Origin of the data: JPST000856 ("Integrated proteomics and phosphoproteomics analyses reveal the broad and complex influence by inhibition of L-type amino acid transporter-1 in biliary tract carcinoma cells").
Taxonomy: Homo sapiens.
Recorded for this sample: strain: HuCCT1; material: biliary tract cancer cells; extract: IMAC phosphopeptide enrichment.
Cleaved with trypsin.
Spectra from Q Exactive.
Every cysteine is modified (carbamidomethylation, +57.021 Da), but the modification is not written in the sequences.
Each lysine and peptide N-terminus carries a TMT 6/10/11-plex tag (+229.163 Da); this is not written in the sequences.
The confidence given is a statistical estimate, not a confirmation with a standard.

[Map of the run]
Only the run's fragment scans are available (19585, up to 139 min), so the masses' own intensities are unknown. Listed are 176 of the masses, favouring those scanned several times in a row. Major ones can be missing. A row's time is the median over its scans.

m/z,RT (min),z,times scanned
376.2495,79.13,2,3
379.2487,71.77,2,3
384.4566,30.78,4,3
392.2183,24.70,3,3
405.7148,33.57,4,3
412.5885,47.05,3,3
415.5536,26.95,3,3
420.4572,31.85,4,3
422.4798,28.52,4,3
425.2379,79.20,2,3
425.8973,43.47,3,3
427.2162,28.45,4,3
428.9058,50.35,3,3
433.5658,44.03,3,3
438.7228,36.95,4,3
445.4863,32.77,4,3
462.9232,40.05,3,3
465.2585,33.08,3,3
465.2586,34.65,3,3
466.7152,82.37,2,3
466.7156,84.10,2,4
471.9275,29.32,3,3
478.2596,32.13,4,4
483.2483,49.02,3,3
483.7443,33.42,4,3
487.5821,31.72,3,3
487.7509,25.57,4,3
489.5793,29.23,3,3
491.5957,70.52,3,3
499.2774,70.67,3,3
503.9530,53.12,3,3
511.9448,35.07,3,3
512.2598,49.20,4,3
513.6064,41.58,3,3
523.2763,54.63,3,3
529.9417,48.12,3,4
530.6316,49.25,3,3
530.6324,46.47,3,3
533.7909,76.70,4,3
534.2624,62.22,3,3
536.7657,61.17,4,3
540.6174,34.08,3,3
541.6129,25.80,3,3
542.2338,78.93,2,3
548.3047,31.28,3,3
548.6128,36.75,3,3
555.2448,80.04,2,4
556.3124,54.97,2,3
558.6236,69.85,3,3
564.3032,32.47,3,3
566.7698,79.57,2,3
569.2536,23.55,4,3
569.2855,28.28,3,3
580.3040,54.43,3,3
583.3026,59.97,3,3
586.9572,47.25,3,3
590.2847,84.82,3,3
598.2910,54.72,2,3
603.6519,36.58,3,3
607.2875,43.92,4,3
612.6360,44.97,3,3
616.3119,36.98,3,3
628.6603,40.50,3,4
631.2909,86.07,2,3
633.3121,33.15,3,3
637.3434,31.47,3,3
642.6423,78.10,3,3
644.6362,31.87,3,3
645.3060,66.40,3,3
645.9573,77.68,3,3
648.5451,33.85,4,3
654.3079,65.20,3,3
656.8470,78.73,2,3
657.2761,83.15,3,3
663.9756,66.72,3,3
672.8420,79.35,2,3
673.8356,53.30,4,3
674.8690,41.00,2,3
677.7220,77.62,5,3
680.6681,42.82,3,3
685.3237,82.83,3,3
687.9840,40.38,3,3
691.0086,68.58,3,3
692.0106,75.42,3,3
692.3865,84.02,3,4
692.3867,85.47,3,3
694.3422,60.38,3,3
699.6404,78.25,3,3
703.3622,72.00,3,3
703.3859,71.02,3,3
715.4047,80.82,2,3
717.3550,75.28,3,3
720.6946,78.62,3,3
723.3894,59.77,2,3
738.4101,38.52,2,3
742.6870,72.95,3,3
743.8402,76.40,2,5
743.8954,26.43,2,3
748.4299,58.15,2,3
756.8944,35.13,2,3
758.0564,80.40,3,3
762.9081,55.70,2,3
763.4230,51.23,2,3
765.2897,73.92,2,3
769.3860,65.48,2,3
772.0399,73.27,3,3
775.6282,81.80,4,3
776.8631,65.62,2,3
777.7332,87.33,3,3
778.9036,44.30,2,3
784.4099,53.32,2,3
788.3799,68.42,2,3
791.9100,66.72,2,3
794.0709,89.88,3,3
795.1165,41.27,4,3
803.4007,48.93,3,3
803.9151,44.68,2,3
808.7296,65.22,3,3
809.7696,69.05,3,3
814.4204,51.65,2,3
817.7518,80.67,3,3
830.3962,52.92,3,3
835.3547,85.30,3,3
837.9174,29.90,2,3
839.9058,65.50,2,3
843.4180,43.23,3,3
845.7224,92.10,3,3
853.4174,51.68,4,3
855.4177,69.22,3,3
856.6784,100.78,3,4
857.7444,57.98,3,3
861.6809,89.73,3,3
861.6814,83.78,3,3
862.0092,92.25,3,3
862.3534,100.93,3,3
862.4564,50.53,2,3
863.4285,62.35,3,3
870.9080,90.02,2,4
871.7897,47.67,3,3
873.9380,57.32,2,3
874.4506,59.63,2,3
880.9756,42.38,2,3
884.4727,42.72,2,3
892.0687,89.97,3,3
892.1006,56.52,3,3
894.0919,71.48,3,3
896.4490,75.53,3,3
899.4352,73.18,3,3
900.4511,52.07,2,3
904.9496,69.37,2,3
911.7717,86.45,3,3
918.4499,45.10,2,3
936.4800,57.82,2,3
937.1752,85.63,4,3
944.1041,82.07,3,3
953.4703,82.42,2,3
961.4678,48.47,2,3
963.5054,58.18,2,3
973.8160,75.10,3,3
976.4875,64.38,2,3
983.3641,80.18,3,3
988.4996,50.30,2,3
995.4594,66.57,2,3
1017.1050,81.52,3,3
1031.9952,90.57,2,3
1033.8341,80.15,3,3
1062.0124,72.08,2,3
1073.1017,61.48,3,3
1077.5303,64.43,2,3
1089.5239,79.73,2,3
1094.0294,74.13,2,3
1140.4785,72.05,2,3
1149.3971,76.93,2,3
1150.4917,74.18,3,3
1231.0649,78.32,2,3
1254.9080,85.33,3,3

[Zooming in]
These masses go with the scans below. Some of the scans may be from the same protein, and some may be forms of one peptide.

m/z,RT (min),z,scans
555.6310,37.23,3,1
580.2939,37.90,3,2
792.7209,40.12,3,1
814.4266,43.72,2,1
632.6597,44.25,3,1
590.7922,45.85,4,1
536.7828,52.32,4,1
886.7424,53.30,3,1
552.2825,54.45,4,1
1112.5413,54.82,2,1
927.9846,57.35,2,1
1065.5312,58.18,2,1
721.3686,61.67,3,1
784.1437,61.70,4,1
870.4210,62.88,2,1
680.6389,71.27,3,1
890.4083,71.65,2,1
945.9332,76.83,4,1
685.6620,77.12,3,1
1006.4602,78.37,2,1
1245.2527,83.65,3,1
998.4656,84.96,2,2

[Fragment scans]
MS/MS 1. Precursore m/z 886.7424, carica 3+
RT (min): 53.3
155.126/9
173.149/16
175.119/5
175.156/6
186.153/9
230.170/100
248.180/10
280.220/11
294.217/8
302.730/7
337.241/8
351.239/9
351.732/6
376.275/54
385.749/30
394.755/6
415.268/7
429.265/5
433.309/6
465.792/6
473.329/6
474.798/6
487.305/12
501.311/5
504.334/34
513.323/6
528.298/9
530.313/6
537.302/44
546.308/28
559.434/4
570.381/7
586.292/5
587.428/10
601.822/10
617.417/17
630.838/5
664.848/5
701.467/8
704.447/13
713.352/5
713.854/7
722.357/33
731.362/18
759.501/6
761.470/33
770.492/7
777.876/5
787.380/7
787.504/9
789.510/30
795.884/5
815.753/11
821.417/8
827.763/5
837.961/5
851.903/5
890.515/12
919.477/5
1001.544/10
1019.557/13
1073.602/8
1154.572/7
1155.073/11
Matches:
  KNS[Phospho]STDQGS[Phospho]DEEGSLQK with an M+1 precursor (prob. 75%)
  KNSS[Phospho]TDQGS[Phospho]DEEGSLQK with an M+1 precursor (prob. 10%)
  KNSS[Phospho]TDQ[Deamidated]GS[Phospho]DEEGSLQK (prob. 10%)
Source protein: General transcription factor 3C polypeptide 1 (GTF3C1, Q12789)
Assigned peaks (best match): y1 (376.275), y2 (504.334), y3 (617.417), y4 (704.447), y5 (761.470), y6 (890.515), y7 (1019.557), b1 (587.428), b1^2 (294.217), b2 (701.467), b2^2 (351.239), b6^2 (586.292), y2-NH3 (487.305), y7-H2O (1001.544), b3-H3PO4 (770.492), b3-H3PO4^2 (385.749), b4-H3PO4^2 (429.265), b6-H3PO4 (1073.602), b6-H3PO4^2 (537.302), a1 (559.434), tag ion (230.170)

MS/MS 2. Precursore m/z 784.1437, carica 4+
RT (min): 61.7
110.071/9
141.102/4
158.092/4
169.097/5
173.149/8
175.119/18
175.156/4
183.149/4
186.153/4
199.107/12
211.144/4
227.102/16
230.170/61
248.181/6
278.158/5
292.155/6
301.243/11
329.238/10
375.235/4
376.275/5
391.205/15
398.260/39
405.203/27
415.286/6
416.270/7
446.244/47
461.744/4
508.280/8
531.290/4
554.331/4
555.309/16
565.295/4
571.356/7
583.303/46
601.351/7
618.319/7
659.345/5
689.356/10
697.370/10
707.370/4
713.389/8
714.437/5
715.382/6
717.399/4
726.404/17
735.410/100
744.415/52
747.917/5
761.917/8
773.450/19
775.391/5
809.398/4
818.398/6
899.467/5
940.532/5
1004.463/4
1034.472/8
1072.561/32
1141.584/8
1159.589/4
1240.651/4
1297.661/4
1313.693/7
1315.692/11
Matches:
  TDHPEIGEGKPTPALSEEASSS[Phospho]SIR (prob. 45%)
  TDHPEIGEGKPTPALSEEASS[Phospho]SSIR (prob. 35%)
  TDHPEIGEGKPTPALSEEAS[Phospho]SSSIR (prob. 10%)
Positional isomers that this scan does not fully resolve.
Source protein: MICOS complex subunit MIC60 (IMMT, Q16891)
Assigned peaks (best match): y1 (175.119), y3 (375.235), b2 (446.244), b3 (583.303), b3^2 (292.155), b5 (809.398), b5^2 (405.203), b6^2 (461.744), b10^2 (761.917), b10^3 (508.280), y1-NH3 (158.092), y5-H3PO4 (531.290), y6-H3PO4 (618.319), y7-H3PO4 (689.356), y8-H3PO4 (818.398), y10-H3PO4 (1034.472), b3-H2O (565.295), a3 (555.309), int GEGK (601.351), immonium H (110.071), tag ion (230.170)

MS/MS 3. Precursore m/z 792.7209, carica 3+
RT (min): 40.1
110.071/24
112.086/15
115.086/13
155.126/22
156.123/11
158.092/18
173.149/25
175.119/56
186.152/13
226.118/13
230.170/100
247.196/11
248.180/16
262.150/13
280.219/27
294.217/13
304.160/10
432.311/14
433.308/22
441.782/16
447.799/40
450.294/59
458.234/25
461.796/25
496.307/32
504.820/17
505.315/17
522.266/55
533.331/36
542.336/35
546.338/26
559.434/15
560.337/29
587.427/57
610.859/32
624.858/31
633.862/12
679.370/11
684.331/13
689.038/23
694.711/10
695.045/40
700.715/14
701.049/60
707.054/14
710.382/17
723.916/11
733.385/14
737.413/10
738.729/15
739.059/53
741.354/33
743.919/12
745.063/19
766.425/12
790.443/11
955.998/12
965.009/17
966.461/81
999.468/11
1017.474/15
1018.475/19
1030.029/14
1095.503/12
Matches:
  KPTHS[Phospho]QEPQGPEAM[Oxidation]ER (prob. 95%)
Source protein: DNA-directed RNA polymerase I subunit RPA1 (POLR1A, O95602)
Assigned peaks: y1 (175.119), y2 (304.160), b1 (587.427), b1^2 (294.217), b4^2 (461.796), y1-NH3 (158.092), y4-CH4SO (458.234), y6-CH4SO (684.331), y7-CH4SO (741.354), y9-CH4SO (966.461), y10-CH4SO (1095.503), b5-H3PO4^2 (496.307), b6-H3PO4^2 (560.337), b7-H3PO4^2 (624.858), b9-H3PO4^2 (737.413), a1 (559.434), immonium H (110.071), immonium R-NH3 (112.086), tag ion (230.170)

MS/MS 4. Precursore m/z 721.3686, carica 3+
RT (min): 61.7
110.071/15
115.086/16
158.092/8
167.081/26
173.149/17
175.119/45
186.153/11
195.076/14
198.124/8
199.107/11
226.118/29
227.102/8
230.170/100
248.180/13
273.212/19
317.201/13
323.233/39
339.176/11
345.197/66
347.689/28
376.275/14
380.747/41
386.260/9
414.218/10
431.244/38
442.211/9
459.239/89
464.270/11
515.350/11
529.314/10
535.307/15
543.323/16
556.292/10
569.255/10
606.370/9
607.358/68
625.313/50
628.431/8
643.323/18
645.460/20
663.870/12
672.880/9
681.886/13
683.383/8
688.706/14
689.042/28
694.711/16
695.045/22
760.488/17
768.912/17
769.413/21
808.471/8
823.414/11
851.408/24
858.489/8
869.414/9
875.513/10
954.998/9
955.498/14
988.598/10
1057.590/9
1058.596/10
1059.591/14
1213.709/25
Matches:
  DNPS[Phospho]PEPQLDDIKR (prob. 99%)
Source protein: ELL-associated factor 1 (EAF1, Q96JC9)
Assigned peaks: y1 (175.119), y3 (645.460), y3^2 (323.233), y4 (760.488), y4^2 (380.747), y5 (875.513), y6 (988.598), y8 (1213.709), y8^2 (607.358), b1 (345.197), b2 (459.239), b3 (556.292), y1-NH3 (158.092), y2-NH3 (515.350), y3-NH3 (628.431), y5-NH3 (858.489), b2-NH3 (442.211), b4-H3PO4 (625.313), b6-H3PO4 (851.408), a1 (317.201), a2 (431.244), precursor-H3PO4^3 (688.706), int PQ-CO (198.124), int PE-CO (199.107), int PQ (226.118), int PE (227.102), int PQLDD (569.255), tag ion (230.170), precursor-H3PO4^3 M+1 (689.042)

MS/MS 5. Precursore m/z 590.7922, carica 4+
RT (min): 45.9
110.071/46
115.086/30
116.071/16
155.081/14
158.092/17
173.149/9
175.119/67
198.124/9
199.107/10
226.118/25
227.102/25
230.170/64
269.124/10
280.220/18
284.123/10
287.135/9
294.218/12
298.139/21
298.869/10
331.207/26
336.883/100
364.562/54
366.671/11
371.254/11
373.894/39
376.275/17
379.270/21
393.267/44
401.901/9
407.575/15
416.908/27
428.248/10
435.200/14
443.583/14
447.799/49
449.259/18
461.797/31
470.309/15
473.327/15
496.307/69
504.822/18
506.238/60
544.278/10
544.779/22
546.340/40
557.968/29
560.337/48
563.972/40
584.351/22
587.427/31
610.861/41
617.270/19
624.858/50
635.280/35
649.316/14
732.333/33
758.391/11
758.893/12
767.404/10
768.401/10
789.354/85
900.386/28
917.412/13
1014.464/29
Compared with scan 3, the neutral mass is about 16.00 Da lighter. Recurring here: scan 3's b1, b1^2, b4^2 and y1.
Matches:
  KPTHS[Phospho]QEPQGPEAMER (prob. 98%)
Source protein: DNA-directed RNA polymerase I subunit RPA1 (POLR1A, O95602)
Assigned peaks: y1 (175.119), y3 (435.200), y4 (506.238), y5 (635.280), y6 (732.333), y6^2 (366.671), y7 (789.354), y8 (917.412), y9 (1014.464), b1 (587.427), b1^2 (294.218), b3^2 (393.267), b4^2 (461.797), y1-NH3 (158.092), y2-NH3 (287.135), y5-H2O (617.270), y8-NH3 (900.386), b5-H3PO4^2 (496.307), b6-H3PO4^2 (560.337), b7-H3PO4^2 (624.858), int GP (155.081), int PQ-CO (198.124), int PT (199.107), int PQ (226.118), int EP (227.102), int GPE (284.123), int PEA (298.139), immonium H (110.071), tag ion (230.170)

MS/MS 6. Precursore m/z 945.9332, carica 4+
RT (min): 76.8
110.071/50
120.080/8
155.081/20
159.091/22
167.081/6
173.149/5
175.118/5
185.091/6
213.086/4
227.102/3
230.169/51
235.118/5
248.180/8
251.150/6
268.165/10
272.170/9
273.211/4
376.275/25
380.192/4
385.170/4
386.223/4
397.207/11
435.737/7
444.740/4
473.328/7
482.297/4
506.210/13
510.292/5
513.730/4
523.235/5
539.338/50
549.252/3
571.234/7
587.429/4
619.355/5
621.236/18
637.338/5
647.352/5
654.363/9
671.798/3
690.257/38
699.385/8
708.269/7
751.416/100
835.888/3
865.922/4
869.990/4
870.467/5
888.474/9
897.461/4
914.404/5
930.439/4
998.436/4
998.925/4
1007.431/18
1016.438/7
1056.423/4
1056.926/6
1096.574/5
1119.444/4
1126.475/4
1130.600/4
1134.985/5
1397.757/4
Matches:
  CDDSPRTPSNTPSAEADWS[Phospho]PGLELHPDYK (prob. 20%)
  CDDSPRT[Phospho]PSNTPSAEADWSPGLELHPDYK (prob. 20%)
  CDDSPRTPSNT[Phospho]PSAEADWSPGLELHPDYK (prob. 20%)
  CDDS[Phospho]PRTPSNTPSAEADWSPGLELHPDYK (prob. 15%)
Positional isomers that this scan does not fully resolve.
Source protein: Deoxynucleoside triphosphate triphosphohydrolase SAMHD1 (SAMHD1, Q9Y3Z3), if the peptide is right
Assigned peaks (best match): y1 (376.275), y2 (539.338), y3 (654.363), y4 (751.416), y5 (888.474), y5^2 (444.740), y7 (1130.600), y10 (1397.757), y10^2 (699.385), y3-NH3 (637.338), y5-H2O (870.467), y5-H2O^2 (435.737), b10-NH3^2 (671.798), b15-NH3^2 (914.404), b17-NH3^2 (1007.431), int PG (155.081), int SP-H2O (167.081), int SP (185.091), int PD (213.086), int HP (235.118), int LH (251.150), int PGL (268.165), int ELH (380.192), int PSAE (385.170), int PGLE (397.207), int PGLEL (510.292), int PSAEAD (571.234), int PGLELH (647.352), immonium H (110.071), immonium W (159.091), tag ion (230.169)

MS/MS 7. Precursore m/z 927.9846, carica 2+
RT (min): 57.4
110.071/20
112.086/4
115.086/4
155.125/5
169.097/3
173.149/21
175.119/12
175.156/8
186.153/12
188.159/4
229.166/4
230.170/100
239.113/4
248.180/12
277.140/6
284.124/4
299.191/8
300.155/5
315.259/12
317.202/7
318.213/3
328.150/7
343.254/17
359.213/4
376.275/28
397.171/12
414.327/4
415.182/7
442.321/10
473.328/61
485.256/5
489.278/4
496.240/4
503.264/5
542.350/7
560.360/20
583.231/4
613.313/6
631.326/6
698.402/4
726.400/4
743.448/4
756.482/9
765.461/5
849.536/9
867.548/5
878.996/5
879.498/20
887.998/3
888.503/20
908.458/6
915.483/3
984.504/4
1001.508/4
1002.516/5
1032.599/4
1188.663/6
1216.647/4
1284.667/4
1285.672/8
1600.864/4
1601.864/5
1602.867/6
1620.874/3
Matches:
  SGEQITSS[Phospho]PVSPK (prob. 30%)
  SGEQIT[Phospho]SSPVSPK (prob. 30%)
  S[Phospho]GEQITSSPVSPK (prob. 20%)
  SGEQITS[Phospho]SPVSPK (prob. 15%)
Positional isomers that this scan does not fully resolve.
Source protein: Inositol hexakisphosphate and diphosphoinositol-pentakisphosphate kinase 2 (PPIP5K2, O43314)
Assigned peaks (best match): y1 (376.275), y2 (473.328), y3 (560.360), y5 (756.482), b1 (317.202), b3 (503.264), b4 (631.326), y3-H2O (542.350), b3-H2O (485.256), b4-H2O (613.313), b5-H2O (726.400), b8-H3PO4 (1001.508), b11-H3PO4 (1284.667), precursor-H3PO4^2 (878.996), tag ion (230.170), b8-H3PO4 M+1 (1002.516)

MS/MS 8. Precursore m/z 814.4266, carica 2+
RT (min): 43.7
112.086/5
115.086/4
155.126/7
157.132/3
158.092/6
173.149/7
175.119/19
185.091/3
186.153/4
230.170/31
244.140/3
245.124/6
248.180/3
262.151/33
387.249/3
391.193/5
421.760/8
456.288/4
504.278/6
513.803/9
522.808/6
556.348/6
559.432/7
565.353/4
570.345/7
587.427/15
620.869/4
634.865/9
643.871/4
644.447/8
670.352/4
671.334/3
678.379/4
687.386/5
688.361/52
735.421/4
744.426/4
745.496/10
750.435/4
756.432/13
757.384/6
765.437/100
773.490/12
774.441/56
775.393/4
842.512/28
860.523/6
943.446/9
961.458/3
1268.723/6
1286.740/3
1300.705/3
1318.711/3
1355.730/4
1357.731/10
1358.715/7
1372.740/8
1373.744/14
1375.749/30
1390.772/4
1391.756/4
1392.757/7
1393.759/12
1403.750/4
Matches:
  KGES[Phospho]PSLESR (prob. 99%)
Source protein: Polyhomeotic-like protein 3 (PHC3, Q8NDX5)
Assigned peaks: y1 (175.119), y2 (262.151), y3 (391.193), y4 (504.278), y6 (688.361), b1 (587.427), b2 (644.447), b3 (773.490), y1-NH3 (158.092), y2-H2O (244.140), y2-NH3 (245.124), y6-H2O (670.352), y6-NH3 (671.334), y7-H3PO4 (757.384), y9-H3PO4 (943.446), b4-H3PO4 (842.512), b6-H3PO4^2 (513.803), b7-H3PO4^2 (570.345), b8-H3PO4 (1268.723), b8-H3PO4^2 (634.865), b9-H3PO4^2 (678.379), a1 (559.432), a3 (745.496), precursor-H3PO4^2 (765.437), int PS (185.091), immonium R-NH3 (112.086), tag ion (230.170)

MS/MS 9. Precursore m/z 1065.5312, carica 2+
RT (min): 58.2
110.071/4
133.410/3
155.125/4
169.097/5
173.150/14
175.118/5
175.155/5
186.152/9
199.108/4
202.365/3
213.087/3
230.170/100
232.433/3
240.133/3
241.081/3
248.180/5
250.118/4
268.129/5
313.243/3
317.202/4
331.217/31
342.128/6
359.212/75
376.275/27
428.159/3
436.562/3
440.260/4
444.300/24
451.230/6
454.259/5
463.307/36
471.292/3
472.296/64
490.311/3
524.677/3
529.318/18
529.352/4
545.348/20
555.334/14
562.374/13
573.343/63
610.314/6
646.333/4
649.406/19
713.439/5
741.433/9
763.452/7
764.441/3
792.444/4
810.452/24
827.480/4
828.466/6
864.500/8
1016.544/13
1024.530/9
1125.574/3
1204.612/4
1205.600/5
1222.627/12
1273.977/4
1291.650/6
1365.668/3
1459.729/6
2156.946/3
Matches:
  ELTPAS[Phospho]PTCTNSVSK (prob. 99%)
Source protein: DNA excision repair protein ERCC-5 (ERCC5, P28715)
Assigned peaks: y1 (376.275), y2 (463.307), y3 (562.374), y4 (649.406), y5 (763.452), y6 (864.500), y7 (1024.530), y8 (1125.574), y9 (1222.627), b1 (359.212), b2 (472.296), b3 (573.343), b5 (741.433), y9-H2O (1204.612), y9-NH3 (1205.600), y10-H3PO4 (1291.650), y10-H3PO4^2 (646.333), y12-H3PO4 (1459.729), b3-H2O (555.334), b6-H3PO4 (810.452), a1 (331.217), a2 (444.300), a3 (545.348), a5 (713.439), precursor-H3PO4^2 (1016.544), int PA (169.097), int TP (199.108), tag ion (230.170)

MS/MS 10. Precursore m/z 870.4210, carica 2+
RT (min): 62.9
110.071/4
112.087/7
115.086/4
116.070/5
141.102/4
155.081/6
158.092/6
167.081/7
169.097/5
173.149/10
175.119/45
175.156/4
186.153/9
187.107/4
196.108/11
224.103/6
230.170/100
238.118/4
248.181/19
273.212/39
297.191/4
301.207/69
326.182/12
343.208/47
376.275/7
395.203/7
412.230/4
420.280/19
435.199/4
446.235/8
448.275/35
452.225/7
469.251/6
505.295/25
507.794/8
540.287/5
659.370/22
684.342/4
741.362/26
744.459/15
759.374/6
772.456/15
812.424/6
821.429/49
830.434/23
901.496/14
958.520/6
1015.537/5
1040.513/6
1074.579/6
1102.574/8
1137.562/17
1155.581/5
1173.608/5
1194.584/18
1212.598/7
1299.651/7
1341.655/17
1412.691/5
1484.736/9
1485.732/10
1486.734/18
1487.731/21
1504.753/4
Matches: unassigned

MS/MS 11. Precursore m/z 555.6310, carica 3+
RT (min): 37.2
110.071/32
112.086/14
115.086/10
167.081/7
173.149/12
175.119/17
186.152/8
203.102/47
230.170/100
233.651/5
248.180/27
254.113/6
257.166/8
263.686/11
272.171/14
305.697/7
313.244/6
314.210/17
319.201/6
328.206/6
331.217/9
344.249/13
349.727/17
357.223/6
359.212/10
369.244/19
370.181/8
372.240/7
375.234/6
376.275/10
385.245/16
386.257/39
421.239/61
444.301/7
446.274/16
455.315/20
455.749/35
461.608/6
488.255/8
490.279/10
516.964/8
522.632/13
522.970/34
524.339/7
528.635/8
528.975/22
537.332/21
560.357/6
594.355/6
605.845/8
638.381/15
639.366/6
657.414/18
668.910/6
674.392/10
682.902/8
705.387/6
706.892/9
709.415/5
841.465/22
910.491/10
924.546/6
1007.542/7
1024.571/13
Matches:
  RPATADS[Phospho]PKPS (prob. 99%)
Source protein: Protein ENL (MLLT1, Q03111)
Assigned peaks: y2 (203.102), y3 (560.357), y4 (657.414), b4^2 (328.206), b6 (841.465), b6^2 (421.239), y3-NH3^2 (272.171), b2-NH3^2 (233.651), b3-NH3 (537.332), b4-NH3 (638.381), b4-H2O^2 (319.201), b5-NH3 (709.415), b7-H3PO4 (910.491), b7-H3PO4^2 (455.749), b8-H3PO4 (1007.542), b9-H3PO4^2 (682.902), precursor-H3PO4^3 (522.970), immonium R-NH3 (112.086), tag ion (230.170)

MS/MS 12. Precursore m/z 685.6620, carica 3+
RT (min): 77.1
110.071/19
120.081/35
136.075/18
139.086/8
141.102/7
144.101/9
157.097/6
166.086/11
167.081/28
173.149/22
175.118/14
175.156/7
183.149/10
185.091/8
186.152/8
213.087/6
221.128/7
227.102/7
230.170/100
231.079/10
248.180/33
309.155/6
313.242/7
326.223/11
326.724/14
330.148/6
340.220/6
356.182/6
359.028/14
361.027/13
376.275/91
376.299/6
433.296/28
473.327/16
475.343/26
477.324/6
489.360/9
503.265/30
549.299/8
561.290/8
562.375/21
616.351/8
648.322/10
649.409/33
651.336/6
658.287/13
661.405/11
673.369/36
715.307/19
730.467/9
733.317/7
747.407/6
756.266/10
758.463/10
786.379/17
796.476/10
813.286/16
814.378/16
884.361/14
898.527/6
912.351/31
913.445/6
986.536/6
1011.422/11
Matches:
  S[Phospho]EDDGVVM[Oxidation]TFSSVK (prob. 99%)
Source protein: Protein AATF (AATF, Q9NY61)
Assigned peaks: y1 (376.275), y2 (475.343), y3 (562.375), y4 (649.409), y5 (796.476), b4 (756.266), b5 (813.286), b6 (912.351), b7 (1011.422), b4-H3PO4 (658.287), b5-H3PO4 (715.307), b6-H3PO4 (814.378), b7-H3PO4 (913.445), a6 (884.361), immonium F (120.081), tag ion (230.170)

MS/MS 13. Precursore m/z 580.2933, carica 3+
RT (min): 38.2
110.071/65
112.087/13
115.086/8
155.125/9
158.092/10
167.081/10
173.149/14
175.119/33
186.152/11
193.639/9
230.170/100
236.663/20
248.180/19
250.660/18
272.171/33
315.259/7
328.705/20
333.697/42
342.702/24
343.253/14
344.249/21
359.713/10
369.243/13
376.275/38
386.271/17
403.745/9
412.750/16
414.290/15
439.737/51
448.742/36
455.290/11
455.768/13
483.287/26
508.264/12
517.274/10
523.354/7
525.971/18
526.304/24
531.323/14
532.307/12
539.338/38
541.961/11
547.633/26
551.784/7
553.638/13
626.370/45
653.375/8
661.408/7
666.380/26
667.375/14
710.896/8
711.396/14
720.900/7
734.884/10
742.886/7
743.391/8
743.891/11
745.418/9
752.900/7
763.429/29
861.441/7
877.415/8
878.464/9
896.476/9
Matches:
  RNPS[Phospho]PDHSYK (prob. 60%)
  RNPSPDHS[Phospho]YK (prob. 40%)
Positional isomers that this scan does not fully resolve.
Source protein: U2 small nuclear ribonucleoprotein auxiliary factor 35 kDa subunit-related protein 2 (ZRSR2, Q15696)
Assigned peaks (best match): y1 (376.275), y2 (539.338), y3 (626.370), y4 (763.429), y5 (878.464), b1 (386.271), b1^2 (193.639), b2^2 (250.660), y4-H2O (745.418), b2-NH3 (483.287), b4-H3PO4^2 (333.697), b7-H3PO4^2 (508.264), b8-H3PO4^2 (551.784), precursor-H3PO4^3 (547.633), immonium H (110.071), immonium R-NH3 (112.087), tag ion (230.170)

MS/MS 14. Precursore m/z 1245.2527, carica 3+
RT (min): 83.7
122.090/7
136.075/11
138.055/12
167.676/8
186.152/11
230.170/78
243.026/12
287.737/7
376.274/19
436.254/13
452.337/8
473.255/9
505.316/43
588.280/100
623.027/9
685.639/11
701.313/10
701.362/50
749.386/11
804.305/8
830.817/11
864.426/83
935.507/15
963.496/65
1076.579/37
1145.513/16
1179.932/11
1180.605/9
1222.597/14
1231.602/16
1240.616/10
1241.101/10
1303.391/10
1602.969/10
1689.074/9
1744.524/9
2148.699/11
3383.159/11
Matches:
  ENDLYVLPPLQEEEKHS[Phospho]S[Phospho]EEEDEK (prob. 90%)
Source protein: DNA excision repair protein ERCC-5 (ERCC5, P28715)
Assigned peaks: y1 (376.274), y2 (505.316), y4 (749.386), b2 (473.255), b3 (588.280), b4 (701.362), b5 (864.426), b6 (963.496), b7 (1076.579), int PPLQ (436.254), immonium Y (136.075), tag ion (230.170)

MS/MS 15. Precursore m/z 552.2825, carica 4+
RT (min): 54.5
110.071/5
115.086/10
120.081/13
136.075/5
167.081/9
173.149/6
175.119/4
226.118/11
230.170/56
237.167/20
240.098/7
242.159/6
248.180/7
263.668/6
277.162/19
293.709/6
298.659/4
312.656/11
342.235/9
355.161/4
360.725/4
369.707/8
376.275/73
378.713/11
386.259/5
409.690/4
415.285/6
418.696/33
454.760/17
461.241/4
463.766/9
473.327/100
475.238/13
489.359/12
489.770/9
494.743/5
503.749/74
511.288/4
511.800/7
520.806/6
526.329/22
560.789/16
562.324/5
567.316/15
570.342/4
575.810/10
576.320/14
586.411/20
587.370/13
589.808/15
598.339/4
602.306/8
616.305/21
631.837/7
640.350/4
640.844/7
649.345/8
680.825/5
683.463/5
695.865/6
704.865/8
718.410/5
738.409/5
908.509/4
Matches:
  ARS[Phospho]PDLGPQEQMNPK (prob. 99%)
Source protein: Zinc finger and SCAN domain-containing protein 29 (ZSCAN29, Q8IWY8)
Assigned peaks: y1 (376.275), y2 (473.327), y2^2 (237.167), y3 (587.370), y4 (718.410), b3^2 (312.656), b5^2 (418.696), b6^2 (475.238), b7^2 (503.749), b9^2 (616.305), b10^2 (680.825), y3-NH3 (570.342), b3-H3PO4 (526.329), b3-H3PO4^2 (263.668), b5-H3PO4 (738.409), b5-H3PO4^2 (369.707), b5-H2O^2 (409.690), b7-H3PO4 (908.509), b7-H3PO4^2 (454.760), b7-H2O^2 (494.743), b9-H3PO4^2 (567.316), b10-H3PO4^2 (631.837), b11-H3PO4^2 (695.865), int PQ (226.118), int PQE (355.161), tag ion (230.170)

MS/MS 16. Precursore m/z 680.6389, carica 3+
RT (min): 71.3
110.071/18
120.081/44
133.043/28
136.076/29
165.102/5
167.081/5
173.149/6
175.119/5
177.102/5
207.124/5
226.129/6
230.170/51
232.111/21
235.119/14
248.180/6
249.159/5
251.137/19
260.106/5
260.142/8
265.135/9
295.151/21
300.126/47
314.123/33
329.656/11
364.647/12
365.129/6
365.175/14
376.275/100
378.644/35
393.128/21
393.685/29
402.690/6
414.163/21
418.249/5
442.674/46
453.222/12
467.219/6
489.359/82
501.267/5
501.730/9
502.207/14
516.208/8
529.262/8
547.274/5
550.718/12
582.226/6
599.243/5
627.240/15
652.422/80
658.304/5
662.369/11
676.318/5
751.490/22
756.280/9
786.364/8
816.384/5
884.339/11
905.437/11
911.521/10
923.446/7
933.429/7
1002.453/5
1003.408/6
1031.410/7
Matches: unassigned

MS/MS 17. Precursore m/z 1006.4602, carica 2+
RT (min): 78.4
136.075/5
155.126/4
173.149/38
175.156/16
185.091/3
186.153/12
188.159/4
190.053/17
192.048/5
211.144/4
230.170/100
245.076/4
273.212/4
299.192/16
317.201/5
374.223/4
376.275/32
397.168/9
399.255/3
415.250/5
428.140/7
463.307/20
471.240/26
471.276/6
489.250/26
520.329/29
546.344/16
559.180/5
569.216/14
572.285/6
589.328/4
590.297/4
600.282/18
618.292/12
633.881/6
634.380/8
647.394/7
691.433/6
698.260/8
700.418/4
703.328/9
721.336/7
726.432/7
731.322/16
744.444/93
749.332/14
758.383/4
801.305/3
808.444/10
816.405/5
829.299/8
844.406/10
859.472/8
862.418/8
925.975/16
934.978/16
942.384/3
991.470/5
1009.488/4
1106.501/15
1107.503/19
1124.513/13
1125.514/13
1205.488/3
Matches:
  S[Phospho]GDEMIFDPTM[Oxidation]SK (prob. 99%)
Source protein: Eukaryotic translation initiation factor 2 subunit 2 (EIF2S2, P20042)
Assigned peaks: y1 (376.275), y2 (463.307), y5 (808.444), b1 (397.168), b3 (569.216), b4 (698.260), b5 (829.299), b6 (942.384), y3-CH4SO (546.344), y4-CH4SO (647.394), y5-CH4SO (744.444), y6-CH4SO (859.472), b3-H3PO4 (471.240), b4-H3PO4 (600.282), b5-H3PO4 (731.322), b6-H3PO4 (844.406), b7-H3PO4 (991.470), b8-H3PO4 (1106.501), a5 (801.305), tag ion (230.170), b8-H3PO4 M+1 (1107.503)

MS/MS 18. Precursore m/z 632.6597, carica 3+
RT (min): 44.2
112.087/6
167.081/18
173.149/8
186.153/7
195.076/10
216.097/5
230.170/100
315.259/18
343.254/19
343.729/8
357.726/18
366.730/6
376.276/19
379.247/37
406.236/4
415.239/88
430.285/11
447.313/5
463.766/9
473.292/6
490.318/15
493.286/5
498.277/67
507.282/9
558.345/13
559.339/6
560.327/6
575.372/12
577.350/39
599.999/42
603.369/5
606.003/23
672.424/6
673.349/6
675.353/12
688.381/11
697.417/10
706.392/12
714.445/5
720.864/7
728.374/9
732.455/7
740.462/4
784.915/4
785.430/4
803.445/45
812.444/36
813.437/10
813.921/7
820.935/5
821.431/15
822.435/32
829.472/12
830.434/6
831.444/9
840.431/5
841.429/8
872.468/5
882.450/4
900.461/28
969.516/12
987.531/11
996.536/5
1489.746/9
Matches:
  ISQRDPS[Phospho]PESNK (prob. 99%)
Source protein: Polyhomeotic-like protein 3 (PHC3, Q8NDX5)
Assigned peaks: y1 (376.276), y2 (490.318), y3 (577.350), y4 (706.392), y5 (803.445), b1 (343.254), b2 (430.285), b3 (558.345), b4 (714.445), b4^2 (357.726), b5 (829.472), b5^2 (415.239), b6^2 (463.766), y2-NH3 (473.292), y3-H2O (559.339), y3-NH3 (560.327), y4-H2O (688.381), y5-H2O (785.430), y6-H3PO4 (872.468), y7-H3PO4 (969.516), y11-H3PO4^2 (728.374), b4-NH3 (697.417), b5-NH3 (812.444), b5-H2O^2 (406.236), b7-H3PO4^2 (498.277), a1 (315.259), precursor-H3PO4^3 (599.999), int SQ (216.097), immonium R-NH3 (112.087), tag ion (230.170)

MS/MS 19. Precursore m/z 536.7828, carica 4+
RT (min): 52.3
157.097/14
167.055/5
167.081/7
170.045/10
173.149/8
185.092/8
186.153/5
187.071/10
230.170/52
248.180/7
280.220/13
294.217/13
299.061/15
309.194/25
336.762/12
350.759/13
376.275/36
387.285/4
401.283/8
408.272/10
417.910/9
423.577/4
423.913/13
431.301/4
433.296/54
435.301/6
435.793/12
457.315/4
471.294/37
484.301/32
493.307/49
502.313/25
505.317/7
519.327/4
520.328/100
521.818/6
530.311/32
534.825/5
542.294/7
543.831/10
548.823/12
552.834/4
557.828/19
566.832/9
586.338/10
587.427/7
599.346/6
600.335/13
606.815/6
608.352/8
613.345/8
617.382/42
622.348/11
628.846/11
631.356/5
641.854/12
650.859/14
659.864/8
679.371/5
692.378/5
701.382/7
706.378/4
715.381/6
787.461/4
Matches:
  KLTS[Phospho]DEEGEPSGK (prob. 90%)
  KLT[Phospho]SDEEGEPSGK (prob. 10%)
Positional isomers that this scan does not fully resolve.
Source protein: RNA polymerase-associated protein LEO1 (LEO1, Q8WVC0)
Assigned peaks (best match): y1 (376.275), y2 (433.296), y3 (520.328), y4 (617.382), y4^2 (309.194), b1 (587.427), b1^2 (294.217), b2^2 (350.759), b3^2 (401.283), b5^2 (542.294), b6^2 (606.815), y3-H2O (502.313), b4-H3PO4^2 (435.793), b5-H3PO4^2 (493.307), b6-H3PO4^2 (557.828), b7-H3PO4^2 (622.348), b8-H3PO4^2 (650.859), b9-H3PO4^2 (715.381), int PS-CO (157.097), int PS-H2O (167.081), int PS (185.092), int EG (187.071), tag ion (230.170)

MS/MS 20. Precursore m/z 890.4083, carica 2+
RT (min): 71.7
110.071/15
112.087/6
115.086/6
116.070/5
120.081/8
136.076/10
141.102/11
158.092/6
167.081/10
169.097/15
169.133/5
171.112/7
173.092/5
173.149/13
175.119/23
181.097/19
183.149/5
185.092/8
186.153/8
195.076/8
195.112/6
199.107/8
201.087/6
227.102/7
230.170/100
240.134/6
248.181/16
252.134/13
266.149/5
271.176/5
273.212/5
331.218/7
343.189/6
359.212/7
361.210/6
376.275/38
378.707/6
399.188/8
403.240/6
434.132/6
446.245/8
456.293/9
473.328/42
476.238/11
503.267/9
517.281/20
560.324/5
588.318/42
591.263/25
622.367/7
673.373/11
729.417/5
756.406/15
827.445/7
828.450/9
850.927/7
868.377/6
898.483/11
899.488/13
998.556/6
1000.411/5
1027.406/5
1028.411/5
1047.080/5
Matches:
  MDDFECVT[Phospho]PK (prob. 99%)
Source protein: Spindle and kinetochore-associated protein 3 (SKA3, Q8IX90)
Assigned peaks: y1 (376.275), y2 (473.328), b1 (361.210), b2 (476.238), b3 (591.263), b6 (1027.406), immonium F (120.081), tag ion (230.170), b6 M+1 (1028.411)

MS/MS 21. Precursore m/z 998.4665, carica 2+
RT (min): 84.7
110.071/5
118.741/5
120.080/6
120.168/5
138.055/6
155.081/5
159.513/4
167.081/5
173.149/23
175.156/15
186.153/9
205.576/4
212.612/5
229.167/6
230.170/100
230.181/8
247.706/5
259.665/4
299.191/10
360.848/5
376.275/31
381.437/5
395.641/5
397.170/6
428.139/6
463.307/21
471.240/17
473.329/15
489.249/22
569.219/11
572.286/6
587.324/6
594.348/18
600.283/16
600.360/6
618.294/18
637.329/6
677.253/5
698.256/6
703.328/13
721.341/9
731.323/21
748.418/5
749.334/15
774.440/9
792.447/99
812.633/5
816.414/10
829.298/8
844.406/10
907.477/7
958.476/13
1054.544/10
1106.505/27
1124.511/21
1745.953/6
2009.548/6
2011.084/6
Relative to scan 17, the neutral mass is about 15.99 Da lighter. Shared peaks include scan 17's b1, b3, b4, b5, y1 and y2. Moved by the same mass: that scan's y5 to 792.447.
Matches:
  S[Phospho]GDEMIFDPTMSK (prob. 99%)
Source protein: Eukaryotic translation initiation factor 2 subunit 2 (EIF2S2, P20042)
Assigned peaks: y1 (376.275), y2 (463.307), y3 (594.348), y5 (792.447), y6 (907.477), y7 (1054.544), b1 (397.170), b3 (569.219), b4 (698.256), b5 (829.298), y5-H2O (774.440), b3-H3PO4 (471.240), b4-H3PO4 (600.283), b5-H3PO4 (731.323), b6-H3PO4 (844.406), b8-H3PO4 (1106.505), immonium F (120.080), tag ion (230.170)

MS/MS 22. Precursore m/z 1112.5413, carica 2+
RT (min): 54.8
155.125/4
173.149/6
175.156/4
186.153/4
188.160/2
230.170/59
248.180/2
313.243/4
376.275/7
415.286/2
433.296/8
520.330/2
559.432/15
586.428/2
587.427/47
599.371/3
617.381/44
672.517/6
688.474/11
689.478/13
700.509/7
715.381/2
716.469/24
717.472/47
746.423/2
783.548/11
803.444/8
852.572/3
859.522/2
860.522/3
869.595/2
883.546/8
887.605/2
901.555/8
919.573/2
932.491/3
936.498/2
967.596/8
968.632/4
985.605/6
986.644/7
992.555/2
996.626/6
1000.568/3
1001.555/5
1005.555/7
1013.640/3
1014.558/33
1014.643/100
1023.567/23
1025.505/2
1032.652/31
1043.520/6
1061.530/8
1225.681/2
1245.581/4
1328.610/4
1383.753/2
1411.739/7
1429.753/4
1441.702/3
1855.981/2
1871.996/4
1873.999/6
Compared with scan 19, this peptide measures about 79.97 Da heavier. Recurring here: scan 19's b1, y1, y2, y3 and y4.
Matches:
  KLT[Phospho]S[Phospho]DEEGEPSGK (prob. 99%)
Source protein: RNA polymerase-associated protein LEO1 (LEO1, Q8WVC0)
Assigned peaks: y1 (376.275), y2 (433.296), y3 (520.330), y4 (617.381), y5 (746.423), y6 (803.444), y7 (932.491), y8 (1061.530), b1 (587.427), b2 (700.509), y2-H2O (415.286), y4-H2O (599.371), y8-H2O (1043.520), y10-H3PO4 (1245.581), b3-H3PO4 (783.548), a1 (559.432), a2 (672.517), tag ion (230.170)

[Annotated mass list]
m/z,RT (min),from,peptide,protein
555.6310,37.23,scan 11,RPATADS[Phospho]PKPS,MLLT1
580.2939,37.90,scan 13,RNPS[Phospho]PDHSYK (site uncertain),ZRSR2
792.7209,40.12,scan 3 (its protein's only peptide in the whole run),KPTHS[Phospho]QEPQGPEAM[Oxidation]ER,POLR1A (rests on one peptide)
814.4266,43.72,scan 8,KGES[Phospho]PSLESR,PHC3
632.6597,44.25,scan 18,ISQRDPS[Phospho]PESNK,PHC3
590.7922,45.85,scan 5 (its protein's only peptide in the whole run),KPTHS[Phospho]QEPQGPEAMER,POLR1A (rests on one peptide)
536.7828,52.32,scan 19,KLTS[Phospho]DEEGEPSGK (site uncertain),LEO1
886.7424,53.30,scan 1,KNS[Phospho]STDQGS[Phospho]DEEGSLQK with an M+1 precursor (modification uncertain),GTF3C1
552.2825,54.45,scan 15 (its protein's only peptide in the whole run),ARS[Phospho]PDLGPQEQMNPK,ZSCAN29 (rests on one peptide)
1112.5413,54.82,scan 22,KLT[Phospho]S[Phospho]DEEGEPSGK,LEO1
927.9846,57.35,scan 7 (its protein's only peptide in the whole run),SGEQITSS[Phospho]PVSPK (site uncertain),PPIP5K2 (rests on one peptide)
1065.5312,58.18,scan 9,ELTPAS[Phospho]PTCTNSVSK,ERCC5
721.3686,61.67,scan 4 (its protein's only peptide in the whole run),DNPS[Phospho]PEPQLDDIKR,EAF1 (rests on one peptide)
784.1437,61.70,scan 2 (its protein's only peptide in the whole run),TDHPEIGEGKPTPALSEEASSS[Phospho]SIR (site uncertain),IMMT (rests on one peptide)
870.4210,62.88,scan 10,no label,-
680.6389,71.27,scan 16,no label,-
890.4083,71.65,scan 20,MDDFECVT[Phospho]PK,SKA3
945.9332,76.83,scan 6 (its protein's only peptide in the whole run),CDDSPRTPSNTPSAEADWS[Phospho]PGLELHPDYK (only a guess),"SAMHD1, if the peptide is right (rests on one peptide)"
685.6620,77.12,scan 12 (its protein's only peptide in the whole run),S[Phospho]EDDGVVM[Oxidation]TFSSVK,AATF (rests on one peptide)
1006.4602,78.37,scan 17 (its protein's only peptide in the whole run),S[Phospho]GDEMIFDPTM[Oxidation]SK,EIF2S2 (rests on one peptide)
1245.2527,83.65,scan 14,ENDLYVLPPLQEEEKHS[Phospho]S[Phospho]EEEDEK,ERCC5
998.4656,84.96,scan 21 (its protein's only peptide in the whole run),S[Phospho]GDEMIFDPTMSK,EIF2S2 (rests on one peptide)

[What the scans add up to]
- Scans 8 and 18: 2 peptides of Polyhomeotic-like protein 3 (PHC3, Q8NDX5). These scans cover residues 257-278 of its 983 residues.
- Scans 9 and 14: 2 peptides of DNA excision repair protein ERCC-5 (ERCC5, P28715). These scans cover residues 140-163 and 521-535 of its 1186 residues.